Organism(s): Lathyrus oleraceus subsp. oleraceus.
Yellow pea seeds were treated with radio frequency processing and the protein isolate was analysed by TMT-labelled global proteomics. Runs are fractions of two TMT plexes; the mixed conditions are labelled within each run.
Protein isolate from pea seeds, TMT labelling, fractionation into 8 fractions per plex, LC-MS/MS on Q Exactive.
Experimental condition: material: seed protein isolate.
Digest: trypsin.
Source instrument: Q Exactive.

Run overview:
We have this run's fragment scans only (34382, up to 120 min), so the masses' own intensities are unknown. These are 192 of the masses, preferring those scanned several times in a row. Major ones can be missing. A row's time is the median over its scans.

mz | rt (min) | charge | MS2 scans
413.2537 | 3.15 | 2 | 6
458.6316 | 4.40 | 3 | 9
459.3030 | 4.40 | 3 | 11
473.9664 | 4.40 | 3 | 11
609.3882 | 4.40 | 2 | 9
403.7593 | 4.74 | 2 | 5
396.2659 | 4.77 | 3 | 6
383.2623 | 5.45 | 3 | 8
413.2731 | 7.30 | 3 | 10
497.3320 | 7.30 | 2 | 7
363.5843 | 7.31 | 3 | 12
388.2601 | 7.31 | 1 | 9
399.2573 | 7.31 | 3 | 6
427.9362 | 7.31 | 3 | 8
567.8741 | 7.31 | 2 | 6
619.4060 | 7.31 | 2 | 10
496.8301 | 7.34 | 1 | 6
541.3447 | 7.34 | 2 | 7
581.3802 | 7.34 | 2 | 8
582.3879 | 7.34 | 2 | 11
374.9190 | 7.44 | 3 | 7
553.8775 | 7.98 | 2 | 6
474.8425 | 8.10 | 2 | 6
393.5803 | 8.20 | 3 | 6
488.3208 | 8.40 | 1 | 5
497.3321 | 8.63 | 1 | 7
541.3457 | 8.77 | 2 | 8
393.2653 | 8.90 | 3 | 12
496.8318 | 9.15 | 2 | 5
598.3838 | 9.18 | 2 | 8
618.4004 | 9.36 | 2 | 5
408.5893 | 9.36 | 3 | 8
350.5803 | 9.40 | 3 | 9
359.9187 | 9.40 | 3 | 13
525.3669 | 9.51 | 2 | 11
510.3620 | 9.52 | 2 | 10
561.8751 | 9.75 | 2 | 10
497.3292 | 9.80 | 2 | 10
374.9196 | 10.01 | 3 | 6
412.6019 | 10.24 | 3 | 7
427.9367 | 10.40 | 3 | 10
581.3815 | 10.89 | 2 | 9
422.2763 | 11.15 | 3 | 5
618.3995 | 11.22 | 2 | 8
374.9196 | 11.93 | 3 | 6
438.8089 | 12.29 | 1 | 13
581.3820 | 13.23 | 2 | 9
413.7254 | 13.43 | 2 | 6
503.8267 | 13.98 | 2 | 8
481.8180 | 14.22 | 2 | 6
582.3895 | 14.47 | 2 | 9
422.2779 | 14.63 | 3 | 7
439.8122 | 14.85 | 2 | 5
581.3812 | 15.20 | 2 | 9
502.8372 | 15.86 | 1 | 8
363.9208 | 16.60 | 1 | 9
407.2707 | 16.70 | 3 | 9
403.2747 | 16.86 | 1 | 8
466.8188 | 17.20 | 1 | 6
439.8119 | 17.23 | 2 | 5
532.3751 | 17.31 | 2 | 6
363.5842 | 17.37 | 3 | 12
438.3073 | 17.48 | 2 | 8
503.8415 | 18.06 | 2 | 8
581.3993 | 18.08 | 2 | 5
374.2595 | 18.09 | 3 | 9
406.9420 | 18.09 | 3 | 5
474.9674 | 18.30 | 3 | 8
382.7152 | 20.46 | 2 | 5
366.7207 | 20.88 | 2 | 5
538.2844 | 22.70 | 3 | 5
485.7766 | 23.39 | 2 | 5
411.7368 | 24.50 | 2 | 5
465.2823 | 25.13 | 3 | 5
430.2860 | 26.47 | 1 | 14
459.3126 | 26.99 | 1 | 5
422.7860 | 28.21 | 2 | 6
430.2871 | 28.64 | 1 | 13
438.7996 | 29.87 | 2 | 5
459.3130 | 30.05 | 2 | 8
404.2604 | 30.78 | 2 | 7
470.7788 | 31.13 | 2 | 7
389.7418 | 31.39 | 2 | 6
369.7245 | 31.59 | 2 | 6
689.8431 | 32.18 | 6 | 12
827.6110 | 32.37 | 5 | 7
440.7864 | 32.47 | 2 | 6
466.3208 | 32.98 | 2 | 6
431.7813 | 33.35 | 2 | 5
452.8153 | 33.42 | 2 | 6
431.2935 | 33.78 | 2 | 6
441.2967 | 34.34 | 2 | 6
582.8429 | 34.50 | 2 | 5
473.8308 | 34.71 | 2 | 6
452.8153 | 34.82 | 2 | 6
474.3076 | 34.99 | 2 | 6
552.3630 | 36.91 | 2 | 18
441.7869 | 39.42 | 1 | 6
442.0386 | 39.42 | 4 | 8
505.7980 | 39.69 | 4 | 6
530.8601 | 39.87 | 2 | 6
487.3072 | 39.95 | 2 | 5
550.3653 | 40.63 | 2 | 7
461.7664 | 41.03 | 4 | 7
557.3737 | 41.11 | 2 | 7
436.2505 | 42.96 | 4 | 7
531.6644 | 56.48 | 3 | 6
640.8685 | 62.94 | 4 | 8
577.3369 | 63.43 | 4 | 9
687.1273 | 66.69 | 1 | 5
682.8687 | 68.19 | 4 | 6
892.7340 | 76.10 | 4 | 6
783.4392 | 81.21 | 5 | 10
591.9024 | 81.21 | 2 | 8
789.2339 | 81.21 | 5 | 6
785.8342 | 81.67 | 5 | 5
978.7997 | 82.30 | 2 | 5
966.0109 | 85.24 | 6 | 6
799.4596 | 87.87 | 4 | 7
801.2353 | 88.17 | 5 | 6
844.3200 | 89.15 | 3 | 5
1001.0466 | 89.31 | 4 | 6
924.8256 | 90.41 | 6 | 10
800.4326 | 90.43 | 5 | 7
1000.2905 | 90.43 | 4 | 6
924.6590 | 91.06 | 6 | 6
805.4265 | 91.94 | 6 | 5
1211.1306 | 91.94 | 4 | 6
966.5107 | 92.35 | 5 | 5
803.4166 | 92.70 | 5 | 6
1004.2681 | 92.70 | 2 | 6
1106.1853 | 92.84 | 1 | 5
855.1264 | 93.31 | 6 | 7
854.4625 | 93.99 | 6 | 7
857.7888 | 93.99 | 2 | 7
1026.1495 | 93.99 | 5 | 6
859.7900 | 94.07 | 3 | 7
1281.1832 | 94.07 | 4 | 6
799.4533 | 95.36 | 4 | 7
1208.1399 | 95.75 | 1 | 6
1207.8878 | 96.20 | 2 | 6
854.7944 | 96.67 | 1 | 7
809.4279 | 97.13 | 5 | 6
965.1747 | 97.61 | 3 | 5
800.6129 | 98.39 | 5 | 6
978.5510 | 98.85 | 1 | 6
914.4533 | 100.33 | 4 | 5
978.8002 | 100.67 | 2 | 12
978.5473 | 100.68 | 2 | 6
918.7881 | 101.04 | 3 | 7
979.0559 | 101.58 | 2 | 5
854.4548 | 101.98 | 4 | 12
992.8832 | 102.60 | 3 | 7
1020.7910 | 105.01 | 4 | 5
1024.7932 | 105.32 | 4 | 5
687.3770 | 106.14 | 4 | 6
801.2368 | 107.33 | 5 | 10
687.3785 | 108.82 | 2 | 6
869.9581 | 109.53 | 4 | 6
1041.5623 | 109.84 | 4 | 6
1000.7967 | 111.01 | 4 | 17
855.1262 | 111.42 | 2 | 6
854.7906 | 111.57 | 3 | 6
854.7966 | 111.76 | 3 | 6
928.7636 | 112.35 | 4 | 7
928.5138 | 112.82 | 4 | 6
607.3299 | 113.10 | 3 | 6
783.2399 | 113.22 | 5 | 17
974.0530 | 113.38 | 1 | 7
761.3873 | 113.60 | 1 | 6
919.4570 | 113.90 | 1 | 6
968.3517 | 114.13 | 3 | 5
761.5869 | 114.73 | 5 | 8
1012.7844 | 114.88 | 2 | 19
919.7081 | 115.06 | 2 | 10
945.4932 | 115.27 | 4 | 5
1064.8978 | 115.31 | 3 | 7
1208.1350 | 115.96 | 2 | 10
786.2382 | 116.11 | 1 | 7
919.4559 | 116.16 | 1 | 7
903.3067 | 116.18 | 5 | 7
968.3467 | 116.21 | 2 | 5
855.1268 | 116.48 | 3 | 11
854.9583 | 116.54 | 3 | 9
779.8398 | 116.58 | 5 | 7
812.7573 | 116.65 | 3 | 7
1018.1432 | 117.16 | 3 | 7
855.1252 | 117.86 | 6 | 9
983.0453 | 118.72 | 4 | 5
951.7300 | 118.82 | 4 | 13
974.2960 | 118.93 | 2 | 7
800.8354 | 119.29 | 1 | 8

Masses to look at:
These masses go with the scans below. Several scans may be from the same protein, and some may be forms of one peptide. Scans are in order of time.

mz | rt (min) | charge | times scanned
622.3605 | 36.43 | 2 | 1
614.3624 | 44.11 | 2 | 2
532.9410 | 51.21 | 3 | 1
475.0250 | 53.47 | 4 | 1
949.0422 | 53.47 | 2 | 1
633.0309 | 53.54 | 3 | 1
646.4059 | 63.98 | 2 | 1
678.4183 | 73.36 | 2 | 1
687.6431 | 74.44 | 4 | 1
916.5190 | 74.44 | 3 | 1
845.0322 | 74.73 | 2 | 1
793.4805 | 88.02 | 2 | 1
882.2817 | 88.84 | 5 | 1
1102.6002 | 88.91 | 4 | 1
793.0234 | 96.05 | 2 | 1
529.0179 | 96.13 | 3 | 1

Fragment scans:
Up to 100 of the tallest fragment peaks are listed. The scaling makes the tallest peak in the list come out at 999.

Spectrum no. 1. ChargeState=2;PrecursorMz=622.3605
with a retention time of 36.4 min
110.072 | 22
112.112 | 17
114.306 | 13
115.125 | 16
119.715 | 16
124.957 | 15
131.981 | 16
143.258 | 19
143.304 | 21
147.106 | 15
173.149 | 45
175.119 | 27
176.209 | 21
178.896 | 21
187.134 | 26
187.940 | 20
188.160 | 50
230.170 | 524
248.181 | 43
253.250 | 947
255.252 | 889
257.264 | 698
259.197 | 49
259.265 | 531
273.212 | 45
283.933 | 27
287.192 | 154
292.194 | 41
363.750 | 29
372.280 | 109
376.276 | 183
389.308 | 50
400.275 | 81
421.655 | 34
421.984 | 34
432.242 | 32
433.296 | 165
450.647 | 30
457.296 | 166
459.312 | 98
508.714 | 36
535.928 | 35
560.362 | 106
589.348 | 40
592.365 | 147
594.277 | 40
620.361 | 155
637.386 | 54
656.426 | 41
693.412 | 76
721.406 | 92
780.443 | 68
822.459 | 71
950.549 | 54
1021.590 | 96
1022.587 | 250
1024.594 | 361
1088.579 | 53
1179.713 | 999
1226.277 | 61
Fragment assignments: 376.276 y1 | 287.192 b1 | 400.275 b2 | 457.296 b3 | 620.361 b4 | 721.406 b5 | 459.312 y2-CH4SO | 560.362 y3-CH4SO | 780.443 y5-CH4SO | 259.197 a1 | 372.280 a2 | 592.365 a4 | 693.412 a5 | 230.170 intact tag
Candidate: (+229.16)-GLGYTM(+15.99)K(+229.16)
Confidence: probable
Lower-ranked matches: none found

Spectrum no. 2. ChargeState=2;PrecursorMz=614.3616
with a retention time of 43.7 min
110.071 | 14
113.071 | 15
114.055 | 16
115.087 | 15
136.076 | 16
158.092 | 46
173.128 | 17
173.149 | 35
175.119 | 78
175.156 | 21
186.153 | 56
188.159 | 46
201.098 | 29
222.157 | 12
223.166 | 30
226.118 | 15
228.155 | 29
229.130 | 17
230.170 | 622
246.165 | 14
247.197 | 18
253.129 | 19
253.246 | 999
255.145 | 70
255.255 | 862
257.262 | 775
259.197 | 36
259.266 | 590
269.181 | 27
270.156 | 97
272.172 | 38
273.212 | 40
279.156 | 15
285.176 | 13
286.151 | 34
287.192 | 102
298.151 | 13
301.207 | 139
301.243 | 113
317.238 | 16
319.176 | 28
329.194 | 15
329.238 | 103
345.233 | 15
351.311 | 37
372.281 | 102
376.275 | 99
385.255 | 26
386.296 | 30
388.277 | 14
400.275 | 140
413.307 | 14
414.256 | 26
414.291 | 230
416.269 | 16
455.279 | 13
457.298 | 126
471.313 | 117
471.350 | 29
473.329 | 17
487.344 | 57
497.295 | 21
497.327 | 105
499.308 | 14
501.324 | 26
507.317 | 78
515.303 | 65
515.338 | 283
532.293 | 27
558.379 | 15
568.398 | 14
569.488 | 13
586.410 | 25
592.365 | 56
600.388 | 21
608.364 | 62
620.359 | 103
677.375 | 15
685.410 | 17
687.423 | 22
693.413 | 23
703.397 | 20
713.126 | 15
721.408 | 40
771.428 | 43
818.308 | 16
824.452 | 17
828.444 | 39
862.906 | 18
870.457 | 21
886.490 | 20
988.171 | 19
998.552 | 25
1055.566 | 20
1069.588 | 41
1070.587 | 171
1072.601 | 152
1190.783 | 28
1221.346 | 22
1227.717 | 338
Relative to scan 1, the neutral mass is about 16.00 Da lighter. Shared peaks include that scan's b1, b2, b3, b4, b5 and y1.
Fragment assignments: 376.275 y1 | 507.317 y2 | 608.364 y3 | 771.428 y4 | 828.444 y5 | 287.192 b1 | 400.275 b2 | 457.298 b3 | 620.359 b4 | 721.408 b5 | 703.397 b5-H2O | 259.197 a1 | 372.281 a2 | 592.365 a4 | 693.413 a5 | 1227.717 precursor | 136.076 imm(Y) | 230.170 intact tag
Candidate: (+229.16)-GLGYTMK(+229.16)
Confidence: probable
Lower-ranked matches: none found

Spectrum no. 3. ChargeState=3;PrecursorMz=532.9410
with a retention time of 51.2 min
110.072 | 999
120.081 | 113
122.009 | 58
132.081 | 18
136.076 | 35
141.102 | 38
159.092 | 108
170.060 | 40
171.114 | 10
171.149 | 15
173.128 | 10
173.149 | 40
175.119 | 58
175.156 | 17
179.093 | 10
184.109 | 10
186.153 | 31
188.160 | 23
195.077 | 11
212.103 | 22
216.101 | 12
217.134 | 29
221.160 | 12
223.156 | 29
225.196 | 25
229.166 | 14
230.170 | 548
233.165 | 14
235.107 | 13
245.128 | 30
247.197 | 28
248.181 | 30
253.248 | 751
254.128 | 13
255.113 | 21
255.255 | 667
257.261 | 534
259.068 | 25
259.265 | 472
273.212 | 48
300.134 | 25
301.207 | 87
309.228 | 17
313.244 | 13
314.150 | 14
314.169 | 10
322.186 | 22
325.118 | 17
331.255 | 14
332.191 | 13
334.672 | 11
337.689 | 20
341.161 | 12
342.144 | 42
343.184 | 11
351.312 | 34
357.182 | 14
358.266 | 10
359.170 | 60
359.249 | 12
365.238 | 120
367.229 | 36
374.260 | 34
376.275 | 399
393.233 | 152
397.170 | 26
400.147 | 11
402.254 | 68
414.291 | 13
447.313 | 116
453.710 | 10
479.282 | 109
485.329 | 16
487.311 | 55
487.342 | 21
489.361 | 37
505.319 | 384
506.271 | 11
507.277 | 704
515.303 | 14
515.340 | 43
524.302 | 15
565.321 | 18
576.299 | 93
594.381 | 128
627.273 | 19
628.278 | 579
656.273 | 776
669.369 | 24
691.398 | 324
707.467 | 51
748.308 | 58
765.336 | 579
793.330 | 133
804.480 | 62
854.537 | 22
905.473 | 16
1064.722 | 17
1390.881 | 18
Fragment assignments: 376.275 y1 | 505.319 y2 | 691.398 y3 | 804.480 y4 | 393.233 b1 | 507.277 b2 | 656.273 b3 | 793.330 b4 | 397.170 b4++ | 453.710 b5++ | 358.266 y1-H2O | 359.249 y1-NH3 | 487.311 y2-H2O | 337.689 y3-NH3++ | 365.238 a1 | 479.282 a2 | 628.278 a3 | 765.336 a4 | 400.147 int. C[+45.9877]HL | 110.072 imm(H) | 136.076 imm(Y) | 159.092 imm(W) | 230.170 intact tag
Candidate: [+229.1629]-YNC[+45.9877]HLWEK[+229.1629]
Confidence: probable
Lower-ranked matches: none found

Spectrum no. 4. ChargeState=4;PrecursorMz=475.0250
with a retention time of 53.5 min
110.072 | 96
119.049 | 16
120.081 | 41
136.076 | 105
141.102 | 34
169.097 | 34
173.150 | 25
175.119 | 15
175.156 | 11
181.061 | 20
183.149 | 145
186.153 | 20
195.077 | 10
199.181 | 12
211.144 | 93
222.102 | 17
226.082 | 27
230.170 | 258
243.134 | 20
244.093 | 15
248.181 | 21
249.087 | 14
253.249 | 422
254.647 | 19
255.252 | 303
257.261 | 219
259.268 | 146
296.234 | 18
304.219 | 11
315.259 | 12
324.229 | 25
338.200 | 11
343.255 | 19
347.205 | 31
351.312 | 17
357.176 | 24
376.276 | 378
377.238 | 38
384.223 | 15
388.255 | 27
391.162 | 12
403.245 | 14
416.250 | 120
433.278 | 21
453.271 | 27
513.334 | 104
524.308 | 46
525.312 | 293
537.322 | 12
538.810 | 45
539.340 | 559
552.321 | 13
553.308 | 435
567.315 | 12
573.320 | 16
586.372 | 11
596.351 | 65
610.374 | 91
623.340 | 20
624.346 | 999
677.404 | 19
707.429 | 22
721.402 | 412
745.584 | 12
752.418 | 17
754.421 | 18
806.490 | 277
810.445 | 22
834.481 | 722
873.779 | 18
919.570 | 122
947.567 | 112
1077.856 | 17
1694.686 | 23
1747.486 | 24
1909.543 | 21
Fragment assignments: 376.276 y1 | 539.340 y2 | 610.374 y3 | 707.429 y4 | 416.250 b1 | 553.308 b2 | 624.346 b3 | 721.402 b4 | 834.481 b5 | 947.567 b6 | 538.810 b7++ | 388.255 a1 | 525.312 a2 | 596.351 a3 | 806.490 a5 | 919.570 a6 | 141.102 int. AP-CO | 169.097 int. AP | 183.149 int. PL-CO | 211.144 int. PL | 226.082 int. EN-H2O | 243.134 int. IE | 244.093 int. EN | 324.229 int. PLI | 357.176 int. IEN | 453.271 int. PLIE | 567.315 int. PLIEN | 110.072 imm(H) | 136.076 imm(Y) | 230.170 intact tag
Candidate: (+229.16)-WHAPLIENPAYK(+229.16)
Confidence: confident
Lower-ranked matches: none found

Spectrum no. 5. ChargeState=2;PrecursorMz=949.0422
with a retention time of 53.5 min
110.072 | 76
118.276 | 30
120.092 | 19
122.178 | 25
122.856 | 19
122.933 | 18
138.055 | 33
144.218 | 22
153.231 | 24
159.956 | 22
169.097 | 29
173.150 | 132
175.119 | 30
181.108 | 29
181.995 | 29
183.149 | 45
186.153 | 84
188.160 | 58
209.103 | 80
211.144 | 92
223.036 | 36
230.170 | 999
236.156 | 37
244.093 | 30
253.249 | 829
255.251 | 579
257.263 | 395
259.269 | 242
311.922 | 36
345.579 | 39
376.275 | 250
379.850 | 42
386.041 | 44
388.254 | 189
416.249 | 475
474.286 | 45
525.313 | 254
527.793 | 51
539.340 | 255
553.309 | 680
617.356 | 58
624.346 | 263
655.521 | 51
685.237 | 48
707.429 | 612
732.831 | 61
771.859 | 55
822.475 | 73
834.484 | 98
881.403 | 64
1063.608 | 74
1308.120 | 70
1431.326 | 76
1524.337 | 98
The same neutral mass as scan 4, in a different charge state and at about the same time. Recurring here: that scan's b1, b2, b3, b5, y1, y2 and y4.
Fragment assignments: 376.275 y1 | 539.340 y2 | 707.429 y4 | 1063.608 y7 | 416.249 b1 | 553.309 b2 | 624.346 b3 | 834.484 b5 | 474.286 b6++ | 388.254 a1 | 525.313 a2 | 169.097 int. AP | 181.108 int. HA-CO | 183.149 int. PL-CO | 209.103 int. HA | 211.144 int. PL | 244.093 int. EN | 110.072 imm(H) | 230.170 intact tag
Candidate: (+229.16)-WHAPLIENPAYK(+229.16)
Confidence: confident
Lower-ranked matches: none found

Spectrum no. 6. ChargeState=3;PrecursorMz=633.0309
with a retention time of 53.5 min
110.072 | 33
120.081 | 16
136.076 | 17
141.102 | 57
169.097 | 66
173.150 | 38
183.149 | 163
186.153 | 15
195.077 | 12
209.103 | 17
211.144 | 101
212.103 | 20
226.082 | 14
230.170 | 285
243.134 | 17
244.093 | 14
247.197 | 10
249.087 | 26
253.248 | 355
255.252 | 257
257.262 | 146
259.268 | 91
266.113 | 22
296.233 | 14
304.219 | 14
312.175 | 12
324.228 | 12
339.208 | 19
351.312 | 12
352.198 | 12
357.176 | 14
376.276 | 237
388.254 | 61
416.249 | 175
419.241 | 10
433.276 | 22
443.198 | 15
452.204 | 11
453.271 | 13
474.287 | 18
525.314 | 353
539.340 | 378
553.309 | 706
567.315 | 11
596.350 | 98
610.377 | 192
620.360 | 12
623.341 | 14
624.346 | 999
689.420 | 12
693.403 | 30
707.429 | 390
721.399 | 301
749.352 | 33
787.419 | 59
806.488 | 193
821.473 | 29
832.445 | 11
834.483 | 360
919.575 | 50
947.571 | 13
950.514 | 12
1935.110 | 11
Same neutral mass as scan 4, in a different charge state and at about the same time. Shared peaks include that scan's b3, b4, b5, b6, y1, y2, y3 and y4.
Fragment assignments: 376.276 y1 | 539.340 y2 | 610.377 y3 | 707.429 y4 | 821.473 y5 | 950.514 y6 | 416.249 b1 | 553.309 b2 | 624.346 b3 | 721.399 b4 | 834.483 b5 | 947.571 b6 | 474.287 b6++ | 689.420 y4-H2O | 352.198 b4-H2O++ | 388.254 a1 | 525.314 a2 | 596.350 a3 | 693.403 a4 | 806.488 a5 | 919.575 a6 | 141.102 int. AP-CO | 169.097 int. AP | 183.149 int. PL-CO | 209.103 int. HA | 211.144 int. PL | 212.103 int. NP | 226.082 int. EN-H2O | 243.134 int. IE | 244.093 int. EN | 324.228 int. PLI | 357.176 int. IEN | 419.241 int. HAPL | 453.271 int. PLIE | 567.315 int. PLIEN | 110.072 imm(H) | 136.076 imm(Y) | 230.170 intact tag
Candidate: (+229.16)-WHAPLIENPAYK(+229.16)
Confidence: confident
Lower-ranked matches: none found

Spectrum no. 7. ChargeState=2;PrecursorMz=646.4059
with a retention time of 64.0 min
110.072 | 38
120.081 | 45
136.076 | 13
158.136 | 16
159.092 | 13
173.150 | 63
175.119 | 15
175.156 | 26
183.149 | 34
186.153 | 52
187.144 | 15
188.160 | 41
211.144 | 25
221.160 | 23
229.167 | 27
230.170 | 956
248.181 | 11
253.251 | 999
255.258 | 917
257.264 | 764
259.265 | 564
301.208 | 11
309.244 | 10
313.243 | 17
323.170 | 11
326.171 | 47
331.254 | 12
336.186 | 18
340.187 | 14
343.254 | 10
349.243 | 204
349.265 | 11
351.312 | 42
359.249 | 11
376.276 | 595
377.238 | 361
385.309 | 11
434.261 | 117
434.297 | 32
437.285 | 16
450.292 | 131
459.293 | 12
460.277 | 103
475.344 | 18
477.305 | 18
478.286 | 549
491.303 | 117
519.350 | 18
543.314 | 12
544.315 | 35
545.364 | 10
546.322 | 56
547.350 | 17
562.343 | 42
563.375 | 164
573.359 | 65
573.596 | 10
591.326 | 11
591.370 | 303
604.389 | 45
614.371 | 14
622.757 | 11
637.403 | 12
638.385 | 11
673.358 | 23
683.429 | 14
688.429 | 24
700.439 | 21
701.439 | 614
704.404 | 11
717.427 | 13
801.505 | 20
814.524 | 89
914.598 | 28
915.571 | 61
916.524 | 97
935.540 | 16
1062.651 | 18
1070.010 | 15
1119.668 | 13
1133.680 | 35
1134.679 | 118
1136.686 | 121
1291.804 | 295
Fragment assignments: 376.276 y1 | 491.303 y2 | 604.389 y3 | 701.439 y4 | 814.524 y5 | 915.571 y6 | 377.238 b1 | 478.286 b2 | 591.370 b3 | 688.429 b4 | 801.505 b5 | 359.249 y1-NH3 | 683.429 y4-H2O | 460.277 b2-H2O | 573.359 b3-H2O | 349.243 a1 | 450.292 a2 | 563.375 a3 | 637.403 precursor-H2O++ | 1291.804 precursor | 326.171 int. PLD | 120.081 imm(F) | 230.170 intact tag
Candidate: (+229.16)-FTLPLDK(+229.16)
Confidence: confident
Lower-ranked matches: none found

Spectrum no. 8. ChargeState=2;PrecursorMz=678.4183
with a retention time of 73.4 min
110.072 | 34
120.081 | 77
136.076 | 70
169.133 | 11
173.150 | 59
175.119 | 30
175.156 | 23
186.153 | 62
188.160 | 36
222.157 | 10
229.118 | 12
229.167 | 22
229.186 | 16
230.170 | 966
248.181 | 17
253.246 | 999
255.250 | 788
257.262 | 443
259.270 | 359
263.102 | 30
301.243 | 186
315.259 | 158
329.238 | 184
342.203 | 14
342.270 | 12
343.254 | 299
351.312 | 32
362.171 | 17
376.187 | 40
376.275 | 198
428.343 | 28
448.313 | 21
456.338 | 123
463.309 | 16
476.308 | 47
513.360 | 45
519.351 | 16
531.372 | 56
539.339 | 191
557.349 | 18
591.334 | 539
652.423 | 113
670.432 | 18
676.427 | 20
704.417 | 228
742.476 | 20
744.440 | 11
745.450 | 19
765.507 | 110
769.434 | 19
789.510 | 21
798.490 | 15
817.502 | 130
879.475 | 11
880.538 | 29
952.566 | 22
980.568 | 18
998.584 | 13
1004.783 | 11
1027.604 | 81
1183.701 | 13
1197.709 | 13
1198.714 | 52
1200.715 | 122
Fragment assignments: 376.275 y1 | 539.339 y2 | 652.423 y3 | 765.507 y4 | 880.538 y5 | 1027.604 y6 | 329.238 b1 | 476.308 b2 | 591.334 b3 | 704.417 b4 | 817.502 b5 | 980.568 b6 | 301.243 a1 | 448.313 a2 | 676.427 a4 | 789.510 a5 | 952.566 a6 | 342.203 int. DLL | 376.187 int. FDL | 120.081 imm(F) | 136.076 imm(Y) | 230.170 intact tag
Candidate: (+229.16)-VFDLLYK(+229.16)
Confidence: confident
Lower-ranked matches: none found

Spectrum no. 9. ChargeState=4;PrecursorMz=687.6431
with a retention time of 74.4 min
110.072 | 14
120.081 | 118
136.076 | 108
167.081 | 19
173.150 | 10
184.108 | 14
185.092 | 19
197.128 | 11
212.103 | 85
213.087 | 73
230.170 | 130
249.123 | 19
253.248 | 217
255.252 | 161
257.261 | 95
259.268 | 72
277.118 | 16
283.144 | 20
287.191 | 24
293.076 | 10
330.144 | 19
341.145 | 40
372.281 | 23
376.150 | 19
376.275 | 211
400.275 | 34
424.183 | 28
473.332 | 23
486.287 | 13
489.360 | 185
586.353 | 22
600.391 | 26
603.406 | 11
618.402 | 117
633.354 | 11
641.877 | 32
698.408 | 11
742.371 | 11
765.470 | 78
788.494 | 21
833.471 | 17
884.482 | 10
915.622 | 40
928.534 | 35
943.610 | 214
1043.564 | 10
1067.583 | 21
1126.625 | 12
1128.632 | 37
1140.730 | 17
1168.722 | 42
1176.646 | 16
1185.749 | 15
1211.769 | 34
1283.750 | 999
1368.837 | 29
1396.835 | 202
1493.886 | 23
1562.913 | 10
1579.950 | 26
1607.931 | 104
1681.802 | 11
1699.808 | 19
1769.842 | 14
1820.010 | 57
Fragment assignments: 376.275 y1 | 489.360 y2 | 618.402 y3 | 765.470 y4 | 928.534 y5 | 1043.564 y6 | 287.191 b1 | 400.275 b2 | 586.353 b3 | 943.610 b4 | 1168.722 b6 | 1283.750 b7 | 1396.835 b8 | 1493.886 b9 | 1607.931 b10 | 1820.010 b12 | 600.391 y3-H2O | 372.281 a2 | 915.622 a4 | 1140.730 a6 | 1368.837 a8 | 184.108 int. PN-CO | 185.092 int. PD-CO | 212.103 int. PN | 213.087 int. PD | 249.123 int. FE-CO | 277.118 int. FE | 341.145 int. PQD | 376.150 int. PDY | 424.183 int. PNPD | 698.408 int. K(+229.16)PQD | 120.081 imm(F) | 136.076 imm(Y) | 230.170 intact tag
Candidate: (+229.16)-GIWK(+229.16)PQDIPNPDYFELK(+229.16)
Confidence: confident
Lower-ranked matches: none found

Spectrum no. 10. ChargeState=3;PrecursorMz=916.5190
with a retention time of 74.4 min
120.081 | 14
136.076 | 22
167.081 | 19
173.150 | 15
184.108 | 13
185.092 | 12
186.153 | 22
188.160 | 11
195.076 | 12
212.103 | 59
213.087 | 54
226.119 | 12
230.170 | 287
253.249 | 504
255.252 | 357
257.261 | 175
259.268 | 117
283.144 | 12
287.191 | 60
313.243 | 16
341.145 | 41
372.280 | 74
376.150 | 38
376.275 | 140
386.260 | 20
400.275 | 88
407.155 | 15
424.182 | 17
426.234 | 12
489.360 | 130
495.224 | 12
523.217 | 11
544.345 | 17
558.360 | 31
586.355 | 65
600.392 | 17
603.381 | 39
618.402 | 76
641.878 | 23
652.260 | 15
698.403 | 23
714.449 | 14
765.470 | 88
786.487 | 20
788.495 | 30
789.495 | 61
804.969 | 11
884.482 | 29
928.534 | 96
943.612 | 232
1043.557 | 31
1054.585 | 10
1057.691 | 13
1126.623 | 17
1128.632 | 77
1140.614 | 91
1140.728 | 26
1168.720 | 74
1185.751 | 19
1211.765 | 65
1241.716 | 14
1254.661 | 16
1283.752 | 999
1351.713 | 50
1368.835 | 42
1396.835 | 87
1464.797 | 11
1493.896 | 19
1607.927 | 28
The same neutral mass as scan 9, in a different charge state and at about the same time. Recurring here: scan 9's b9, b10, y1, y2, y3, y4, y5 and y6.
Fragment assignments: 376.275 y1 | 489.360 y2 | 618.402 y3 | 765.470 y4 | 928.534 y5 | 1043.557 y6 | 1140.614 y7 | 1254.661 y8 | 1351.713 y9 | 1464.797 y10 | 287.191 b1 | 400.275 b2 | 586.355 b3 | 943.612 b4 | 1168.720 b6 | 1283.752 b7 | 1396.835 b8 | 1493.896 b9 | 1607.927 b10 | 600.392 y3-H2O | 372.280 a2 | 558.360 a3 | 1140.728 a6 | 1368.835 a8 | 184.108 int. PN-CO | 185.092 int. PD-CO | 212.103 int. PN | 213.087 int. PD | 226.119 int. PQ | 341.145 int. PQD | 376.150 int. PDY | 424.182 int. PNPD | 523.217 int. PDYF | 544.345 int. WK(+229.16) | 652.260 int. PDYFE | 698.403 int. K(+229.16)PQD | 120.081 imm(F) | 136.076 imm(Y) | 230.170 intact tag
Candidate: (+229.16)-GIWK(+229.16)PQDIPNPDYFELK(+229.16)
Confidence: confident
Lower-ranked matches: none found

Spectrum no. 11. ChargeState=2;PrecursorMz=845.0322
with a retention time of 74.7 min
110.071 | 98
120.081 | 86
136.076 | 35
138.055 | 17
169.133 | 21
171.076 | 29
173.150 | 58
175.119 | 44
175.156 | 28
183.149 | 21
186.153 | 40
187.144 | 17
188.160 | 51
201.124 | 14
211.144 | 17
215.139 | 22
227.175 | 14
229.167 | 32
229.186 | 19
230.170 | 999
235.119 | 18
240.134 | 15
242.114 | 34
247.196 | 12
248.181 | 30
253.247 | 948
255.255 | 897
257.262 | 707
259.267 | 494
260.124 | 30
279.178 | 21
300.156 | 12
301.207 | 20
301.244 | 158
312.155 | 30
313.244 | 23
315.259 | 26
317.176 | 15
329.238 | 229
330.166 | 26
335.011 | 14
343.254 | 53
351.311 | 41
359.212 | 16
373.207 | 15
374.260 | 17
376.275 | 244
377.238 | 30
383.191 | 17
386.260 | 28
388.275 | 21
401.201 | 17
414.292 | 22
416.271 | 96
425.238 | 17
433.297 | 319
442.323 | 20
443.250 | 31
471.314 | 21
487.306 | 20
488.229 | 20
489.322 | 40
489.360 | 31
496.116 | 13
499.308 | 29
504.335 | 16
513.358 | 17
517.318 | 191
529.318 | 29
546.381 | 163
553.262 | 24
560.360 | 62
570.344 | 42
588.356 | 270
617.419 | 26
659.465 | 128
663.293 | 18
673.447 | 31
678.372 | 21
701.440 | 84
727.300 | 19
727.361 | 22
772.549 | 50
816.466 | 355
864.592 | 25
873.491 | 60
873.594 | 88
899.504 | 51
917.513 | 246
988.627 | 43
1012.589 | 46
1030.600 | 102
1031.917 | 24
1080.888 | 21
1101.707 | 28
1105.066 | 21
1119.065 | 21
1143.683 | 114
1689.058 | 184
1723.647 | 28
Fragment assignments: 376.275 y1 | 433.297 y2 | 546.381 y3 | 659.465 y4 | 772.549 y5 | 873.594 y6 | 988.627 y7 | 1101.707 y8 | 329.238 b1 | 416.271 b2 | 517.318 b3 | 588.356 b4 | 701.440 b5 | 816.466 b6 | 917.513 b7 | 1030.600 b8 | 1143.683 b9 | 499.308 b3-H2O | 570.344 b4-H2O | 899.504 b7-H2O | 1012.589 b8-H2O | 301.244 a1 | 388.275 a2 | 489.322 a3 | 560.360 a4 | 673.447 a5 | 1689.058 precursor | 242.114 int. STA-H2O | 260.124 int. STA | 300.156 int. AID | 312.155 int. IDT-H2O | 330.166 int. IDT | 373.207 int. STAI | 401.201 int. TAID | 443.250 int. IDTI | 230.170 intact tag
Candidate: (+229.16)-VSTAIDTILIGK(+229.16)
Confidence: confident
Lower-ranked matches: none found

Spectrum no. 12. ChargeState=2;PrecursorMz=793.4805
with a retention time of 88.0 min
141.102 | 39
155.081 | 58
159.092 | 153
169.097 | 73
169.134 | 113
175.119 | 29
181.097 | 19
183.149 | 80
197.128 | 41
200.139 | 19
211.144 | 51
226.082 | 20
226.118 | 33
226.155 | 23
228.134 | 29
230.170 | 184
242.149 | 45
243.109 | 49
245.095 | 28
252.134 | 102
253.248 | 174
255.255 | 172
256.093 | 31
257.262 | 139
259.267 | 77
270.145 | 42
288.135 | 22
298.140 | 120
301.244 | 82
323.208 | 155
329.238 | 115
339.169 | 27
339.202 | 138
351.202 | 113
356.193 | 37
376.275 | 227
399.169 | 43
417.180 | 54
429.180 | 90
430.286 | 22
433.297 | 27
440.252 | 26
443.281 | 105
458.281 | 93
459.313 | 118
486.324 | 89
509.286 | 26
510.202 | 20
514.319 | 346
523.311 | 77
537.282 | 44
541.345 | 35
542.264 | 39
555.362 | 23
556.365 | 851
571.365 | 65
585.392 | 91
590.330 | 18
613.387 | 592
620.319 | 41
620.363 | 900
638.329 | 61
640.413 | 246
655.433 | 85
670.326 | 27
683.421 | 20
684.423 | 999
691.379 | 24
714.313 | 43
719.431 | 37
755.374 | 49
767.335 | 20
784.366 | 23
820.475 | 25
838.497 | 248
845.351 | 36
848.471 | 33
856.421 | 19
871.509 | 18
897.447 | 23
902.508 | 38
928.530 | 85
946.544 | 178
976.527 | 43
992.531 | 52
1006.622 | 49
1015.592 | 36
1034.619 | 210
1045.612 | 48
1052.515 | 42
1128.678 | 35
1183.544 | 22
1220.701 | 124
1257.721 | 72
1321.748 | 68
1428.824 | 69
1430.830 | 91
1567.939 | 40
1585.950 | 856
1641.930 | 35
Fragment assignments: 175.119 y1 | 541.345 y5 | 640.413 y6 | 902.508 y8 | 1015.592 y9 | 1128.678 y10 | 1257.721 y11 | 329.238 b1 | 458.281 b2 | 571.365 b3 | 946.544 b6 | 1045.612 b7 | 620.363 y11-H2O++ | 928.530 b6-H2O | 301.244 a1 | 430.286 a2 | 1585.950 precursor | 230.170 intact tag
Candidate: (+229.16)-VELIFDVPVLGR
Confidence: confident
Lower-ranked matches: none found

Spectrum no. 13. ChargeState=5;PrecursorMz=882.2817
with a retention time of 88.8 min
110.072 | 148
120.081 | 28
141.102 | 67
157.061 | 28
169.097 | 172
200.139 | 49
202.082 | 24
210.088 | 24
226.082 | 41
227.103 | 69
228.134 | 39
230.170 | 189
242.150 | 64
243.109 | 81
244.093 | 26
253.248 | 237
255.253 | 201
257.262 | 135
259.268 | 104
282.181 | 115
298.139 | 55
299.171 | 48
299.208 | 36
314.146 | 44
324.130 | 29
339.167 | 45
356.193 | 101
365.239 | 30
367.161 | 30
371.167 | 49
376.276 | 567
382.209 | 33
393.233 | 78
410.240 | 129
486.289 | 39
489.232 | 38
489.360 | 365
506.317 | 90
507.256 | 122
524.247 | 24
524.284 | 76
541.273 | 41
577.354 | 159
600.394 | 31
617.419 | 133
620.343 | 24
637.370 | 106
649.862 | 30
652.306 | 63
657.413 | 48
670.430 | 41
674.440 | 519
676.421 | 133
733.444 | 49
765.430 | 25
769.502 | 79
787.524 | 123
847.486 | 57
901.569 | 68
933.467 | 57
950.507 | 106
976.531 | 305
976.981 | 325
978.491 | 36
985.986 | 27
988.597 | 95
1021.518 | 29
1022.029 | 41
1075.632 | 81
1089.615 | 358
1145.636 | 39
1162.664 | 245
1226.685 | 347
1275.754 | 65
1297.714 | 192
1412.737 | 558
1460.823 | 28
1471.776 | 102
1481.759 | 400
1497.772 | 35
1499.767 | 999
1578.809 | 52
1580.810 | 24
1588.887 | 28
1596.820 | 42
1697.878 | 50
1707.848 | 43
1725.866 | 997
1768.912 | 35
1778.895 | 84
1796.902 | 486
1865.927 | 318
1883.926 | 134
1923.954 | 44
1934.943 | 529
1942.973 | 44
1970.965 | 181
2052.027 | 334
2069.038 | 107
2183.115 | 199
Fragment assignments: 376.276 y1 | 489.360 y2 | 617.419 y3 | 674.440 y4 | 787.524 y5 | 901.569 y6 | 988.597 y7 | 1075.632 y8 | 1162.664 y9 | 1275.754 y10 | 1460.823 y12 | 1588.887 y13 | 393.233 b1 | 506.317 b2 | 577.354 b3 | 676.421 b4 | 733.444 b5 | 847.486 b6 | 976.531 b7 | 1089.615 b8 | 1297.714 b10 | 1412.737 b11 | 1499.767 b12 | 1596.820 b13 | 1725.866 b14 | 1796.902 b15 | 1883.926 b16 | 1970.965 b17 | 985.986 b17++ | 2183.115 b19 | 600.394 y3-NH3 | 657.413 y4-NH3 | 486.289 y7-NH3++ | 1145.636 y9-NH3 | 1481.759 b12-H2O | 1578.809 b13-H2O | 1707.848 b14-H2O | 1778.895 b15-H2O | 1865.927 b16-H2O | 933.467 b16-H2O++ | 976.981 b17-H2O++ | 2052.027 b18-H2O | 365.239 a1 | 1471.776 a12 | 1697.878 a14 | 1768.912 a15 | 1942.973 a17 | 141.102 int. PA-CO | 169.097 int. PA | 200.139 int. NI-CO | 202.082 int. SN | 226.082 int. NE-H2O | 227.103 int. PE | 228.134 int. NI | 242.150 int. LQ | 243.109 int. QN | 244.093 int. NE | 282.181 int. LPA | 298.139 int. PEA | 299.171 int. NAI | 314.146 int. QNA | 324.130 int. HAD | 356.193 int. LQN | 410.240 int. PALQ | 524.284 int. PALQN | 637.370 int. PALQNI | 110.072 imm(H) | 230.170 intact tag
Candidate: (+229.16)-YIAVGNEIHADSPEASSVLPALQNIQNAISSSNLGQIK(+229.16)
Confidence: confident
Lower-ranked matches: none found

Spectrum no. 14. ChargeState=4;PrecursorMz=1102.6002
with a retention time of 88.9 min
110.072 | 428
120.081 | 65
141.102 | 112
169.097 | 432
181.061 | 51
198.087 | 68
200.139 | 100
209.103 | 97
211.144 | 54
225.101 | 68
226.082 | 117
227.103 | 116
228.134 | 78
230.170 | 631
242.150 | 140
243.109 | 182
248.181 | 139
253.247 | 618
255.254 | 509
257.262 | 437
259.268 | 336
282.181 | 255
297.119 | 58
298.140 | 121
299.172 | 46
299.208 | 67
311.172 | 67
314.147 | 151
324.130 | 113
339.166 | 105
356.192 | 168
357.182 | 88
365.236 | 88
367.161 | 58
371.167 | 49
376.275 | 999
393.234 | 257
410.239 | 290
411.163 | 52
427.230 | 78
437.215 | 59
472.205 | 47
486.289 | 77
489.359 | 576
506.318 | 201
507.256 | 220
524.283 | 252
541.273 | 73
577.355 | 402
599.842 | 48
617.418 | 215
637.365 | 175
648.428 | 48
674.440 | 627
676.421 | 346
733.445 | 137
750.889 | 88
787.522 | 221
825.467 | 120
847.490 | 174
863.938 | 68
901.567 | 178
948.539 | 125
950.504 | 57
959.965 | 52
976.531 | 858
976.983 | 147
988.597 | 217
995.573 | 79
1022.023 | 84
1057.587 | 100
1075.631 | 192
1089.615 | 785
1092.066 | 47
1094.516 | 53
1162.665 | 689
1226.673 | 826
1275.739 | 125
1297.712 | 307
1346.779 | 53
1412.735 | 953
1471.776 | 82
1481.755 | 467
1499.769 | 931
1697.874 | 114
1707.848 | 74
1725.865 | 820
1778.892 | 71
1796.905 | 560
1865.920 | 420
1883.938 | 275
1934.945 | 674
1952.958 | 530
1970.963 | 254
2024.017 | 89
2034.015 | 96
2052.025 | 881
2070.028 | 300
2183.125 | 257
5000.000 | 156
Same neutral mass as scan 13, in a different charge state and at about the same time. Shared peaks include that scan's y3, y4, y5, y6, y7, y8, y9 and y10.
Fragment assignments: 376.275 y1 | 489.359 y2 | 617.418 y3 | 674.440 y4 | 787.522 y5 | 901.567 y6 | 988.597 y7 | 1075.631 y8 | 1162.665 y9 | 1275.739 y10 | 1346.779 y11 | 393.234 b1 | 506.318 b2 | 577.355 b3 | 676.421 b4 | 733.445 b5 | 847.490 b6 | 976.531 b7 | 1089.615 b8 | 1226.673 b9 | 1297.712 b10 | 1412.735 b11 | 1499.769 b12 | 1725.865 b14 | 1796.905 b15 | 1883.938 b16 | 1970.963 b17 | 2070.028 b18 | 2183.125 b19 | 1092.066 b19++ | 486.289 y7-NH3++ | 1481.755 b12-H2O | 1707.848 b14-H2O | 1778.892 b15-H2O | 1865.920 b16-H2O | 1952.958 b17-H2O | 976.983 b17-H2O++ | 2052.025 b18-H2O | 365.236 a1 | 648.428 a4 | 948.539 a7 | 1471.776 a12 | 1697.874 a14 | 141.102 int. PA-CO | 169.097 int. PA | 200.139 int. NI-CO | 209.103 int. HA | 211.144 int. LP | 227.103 int. PE | 228.134 int. NI | 242.150 int. LQ | 243.109 int. QN | 282.181 int. LPA | 298.140 int. PEA | 299.172 int. NAI | 314.147 int. QNA | 324.130 int. HAD | 356.192 int. LQN | 410.239 int. PALQ | 411.163 int. HADS | 427.230 int. ALQN | 437.215 int. IHAD | 472.205 int. PEASS | 524.283 int. PALQN | 637.365 int. PALQNI | 110.072 imm(H) | 230.170 intact tag
Candidate: (+229.16)-YIAVGNEIHADSPEASSVLPALQNIQNAISSSNLGQIK(+229.16)
Confidence: confident
Lower-ranked matches: none found

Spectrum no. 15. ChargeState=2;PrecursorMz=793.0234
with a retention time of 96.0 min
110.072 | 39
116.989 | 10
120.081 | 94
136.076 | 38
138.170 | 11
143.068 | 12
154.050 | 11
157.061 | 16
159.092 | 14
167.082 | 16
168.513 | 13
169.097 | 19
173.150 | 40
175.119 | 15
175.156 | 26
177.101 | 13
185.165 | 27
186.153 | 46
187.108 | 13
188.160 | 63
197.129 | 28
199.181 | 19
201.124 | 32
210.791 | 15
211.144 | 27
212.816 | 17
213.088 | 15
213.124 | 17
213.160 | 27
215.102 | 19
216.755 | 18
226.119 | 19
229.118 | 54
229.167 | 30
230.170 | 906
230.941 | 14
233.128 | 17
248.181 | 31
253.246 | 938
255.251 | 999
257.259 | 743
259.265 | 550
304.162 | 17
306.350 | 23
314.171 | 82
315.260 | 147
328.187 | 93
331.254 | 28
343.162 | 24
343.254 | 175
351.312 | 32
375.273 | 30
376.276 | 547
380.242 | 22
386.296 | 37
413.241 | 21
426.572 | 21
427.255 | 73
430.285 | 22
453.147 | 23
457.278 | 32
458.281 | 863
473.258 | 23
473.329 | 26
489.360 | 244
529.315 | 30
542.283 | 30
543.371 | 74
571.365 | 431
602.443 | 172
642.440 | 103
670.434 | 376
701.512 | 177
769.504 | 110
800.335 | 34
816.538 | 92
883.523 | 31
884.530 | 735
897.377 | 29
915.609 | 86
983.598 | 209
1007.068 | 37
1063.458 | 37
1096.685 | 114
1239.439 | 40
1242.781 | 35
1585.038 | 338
Fragment assignments: 376.276 y1 | 489.360 y2 | 602.443 y3 | 701.512 y4 | 816.538 y5 | 915.609 y6 | 1242.781 y9 | 343.254 b1 | 458.281 b2 | 571.365 b3 | 670.434 b4 | 769.504 b5 | 884.530 b6 | 983.598 b7 | 1096.685 b8 | 315.260 a1 | 430.285 a2 | 543.371 a3 | 642.440 a4 | 1585.038 precursor | 185.165 int. LV-CO | 187.108 int. VD-CO | 201.124 int. DL-CO | 213.160 int. LV | 215.102 int. VD | 229.118 int. DL | 314.171 int. VVD | 328.187 int. DLV | 413.241 int. VVDV | 427.255 int. DLVV | 230.170 intact tag
Candidate: (+229.16)-IDLVVDVLIK(+229.16)
Confidence: confident
Lower-ranked matches: none found

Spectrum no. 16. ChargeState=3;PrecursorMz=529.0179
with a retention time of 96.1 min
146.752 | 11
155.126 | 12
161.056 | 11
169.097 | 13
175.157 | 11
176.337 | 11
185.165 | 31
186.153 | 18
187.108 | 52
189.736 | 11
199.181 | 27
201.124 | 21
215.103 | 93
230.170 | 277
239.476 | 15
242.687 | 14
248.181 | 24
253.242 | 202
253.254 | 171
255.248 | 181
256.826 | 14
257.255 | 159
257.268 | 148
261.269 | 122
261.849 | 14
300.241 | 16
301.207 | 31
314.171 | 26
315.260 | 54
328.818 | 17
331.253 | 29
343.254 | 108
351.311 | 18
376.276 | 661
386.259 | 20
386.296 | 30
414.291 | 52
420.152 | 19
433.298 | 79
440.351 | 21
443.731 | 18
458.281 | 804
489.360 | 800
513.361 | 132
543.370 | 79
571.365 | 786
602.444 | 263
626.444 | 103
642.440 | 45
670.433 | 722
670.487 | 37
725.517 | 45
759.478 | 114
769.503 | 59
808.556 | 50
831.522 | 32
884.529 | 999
Same neutral mass as scan 15, in a different charge state and at about the same time. Shared peaks include scan 15's b2, b3, b4, b5, b6, y1, y2 and y3.
Fragment assignments: 376.276 y1 | 489.360 y2 | 602.444 y3 | 343.254 b1 | 458.281 b2 | 571.365 b3 | 670.433 b4 | 769.503 b5 | 884.529 b6 | 315.260 a1 | 543.370 a3 | 642.440 a4 | 187.108 int. VD-CO | 215.103 int. VD | 314.171 int. VVD | 230.170 intact tag
Candidate: (+229.16)-IDLVVDVLIK(+229.16)
Confidence: confident
Lower-ranked matches: none found

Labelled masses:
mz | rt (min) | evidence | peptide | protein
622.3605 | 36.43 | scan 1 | (+229.16)-GLGYTM(+15.99)K(+229.16) | Water stress and hypersensitive response domain-containing protein (A0A9D4Y7M1)
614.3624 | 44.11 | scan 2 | (+229.16)-GLGYTMK(+229.16) | Water stress and hypersensitive response domain-containing protein (A0A9D4Y7M1)
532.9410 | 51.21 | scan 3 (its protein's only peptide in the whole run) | [+229.1629]-YNC[+45.9877]HLWEK[+229.1629] | isopentenyl-diphosphate Delta-isomerase (A0A9D4Y0M5) (rests on one peptide)
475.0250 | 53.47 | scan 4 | (+229.16)-WHAPLIENPAYK(+229.16) | Calnexin homolog (A0A9D4ZT44)
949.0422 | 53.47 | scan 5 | (+229.16)-WHAPLIENPAYK(+229.16) | Calnexin homolog (A0A9D4ZT44)
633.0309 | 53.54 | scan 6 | (+229.16)-WHAPLIENPAYK(+229.16) | Calnexin homolog (A0A9D4ZT44)
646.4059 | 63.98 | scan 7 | (+229.16)-FTLPLDK(+229.16) | Water stress and hypersensitive response domain-containing protein (A0A9D4Y7M1)
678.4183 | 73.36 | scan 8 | (+229.16)-VFDLLYK(+229.16) | Calnexin homolog (A0A9D4ZT44)
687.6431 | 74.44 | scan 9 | (+229.16)-GIWK(+229.16)PQDIPNPDYFELK(+229.16) | Calnexin homolog (A0A9D4ZT44)
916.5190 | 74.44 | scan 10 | (+229.16)-GIWK(+229.16)PQDIPNPDYFELK(+229.16) | Calnexin homolog (A0A9D4ZT44)
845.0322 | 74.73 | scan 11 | (+229.16)-VSTAIDTILIGK(+229.16) | glucan endo-1,3-beta-D-glucosidase (A0A9D4VQH9)
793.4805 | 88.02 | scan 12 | (+229.16)-VELIFDVPVLGR | Water stress and hypersensitive response domain-containing protein (A0A9D4Y7M1)
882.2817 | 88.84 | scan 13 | (+229.16)-YIAVGNEIHADSPEASSVLPALQNIQNAISSSNLGQIK(+229.16) | glucan endo-1,3-beta-D-glucosidase (A0A9D4VQH9)
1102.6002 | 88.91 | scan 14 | (+229.16)-YIAVGNEIHADSPEASSVLPALQNIQNAISSSNLGQIK(+229.16) | glucan endo-1,3-beta-D-glucosidase (A0A9D4VQH9)
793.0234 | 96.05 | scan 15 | (+229.16)-IDLVVDVLIK(+229.16) | Water stress and hypersensitive response domain-containing protein (A0A9D4Y7M1)
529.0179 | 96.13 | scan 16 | (+229.16)-IDLVVDVLIK(+229.16) | Water stress and hypersensitive response domain-containing protein (A0A9D4Y7M1)

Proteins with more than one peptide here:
- Scans 1, 2, 7, 12, 15 and 16: 4 peptides of Water stress and hypersensitive response domain-containing protein (KIW84_020624, A0A9D4Y7M1). These scans cover residues 74-83, 155-173 and 274-280 of its 321 residues.
- Scans 4, 5, 6, 8, 9 and 10: 3 peptides of Calnexin homolog (KIW84_071049, A0A9D4ZT44). These scans cover residues 336-364 and 437-443 of its 539 residues.
- Scans 11, 13 and 14: 2 peptides of glucan endo-1,3-beta-D-glucosidase (KIW84_074120, A0A9D4VQH9). These scans cover residues 111-160 of its 331 residues.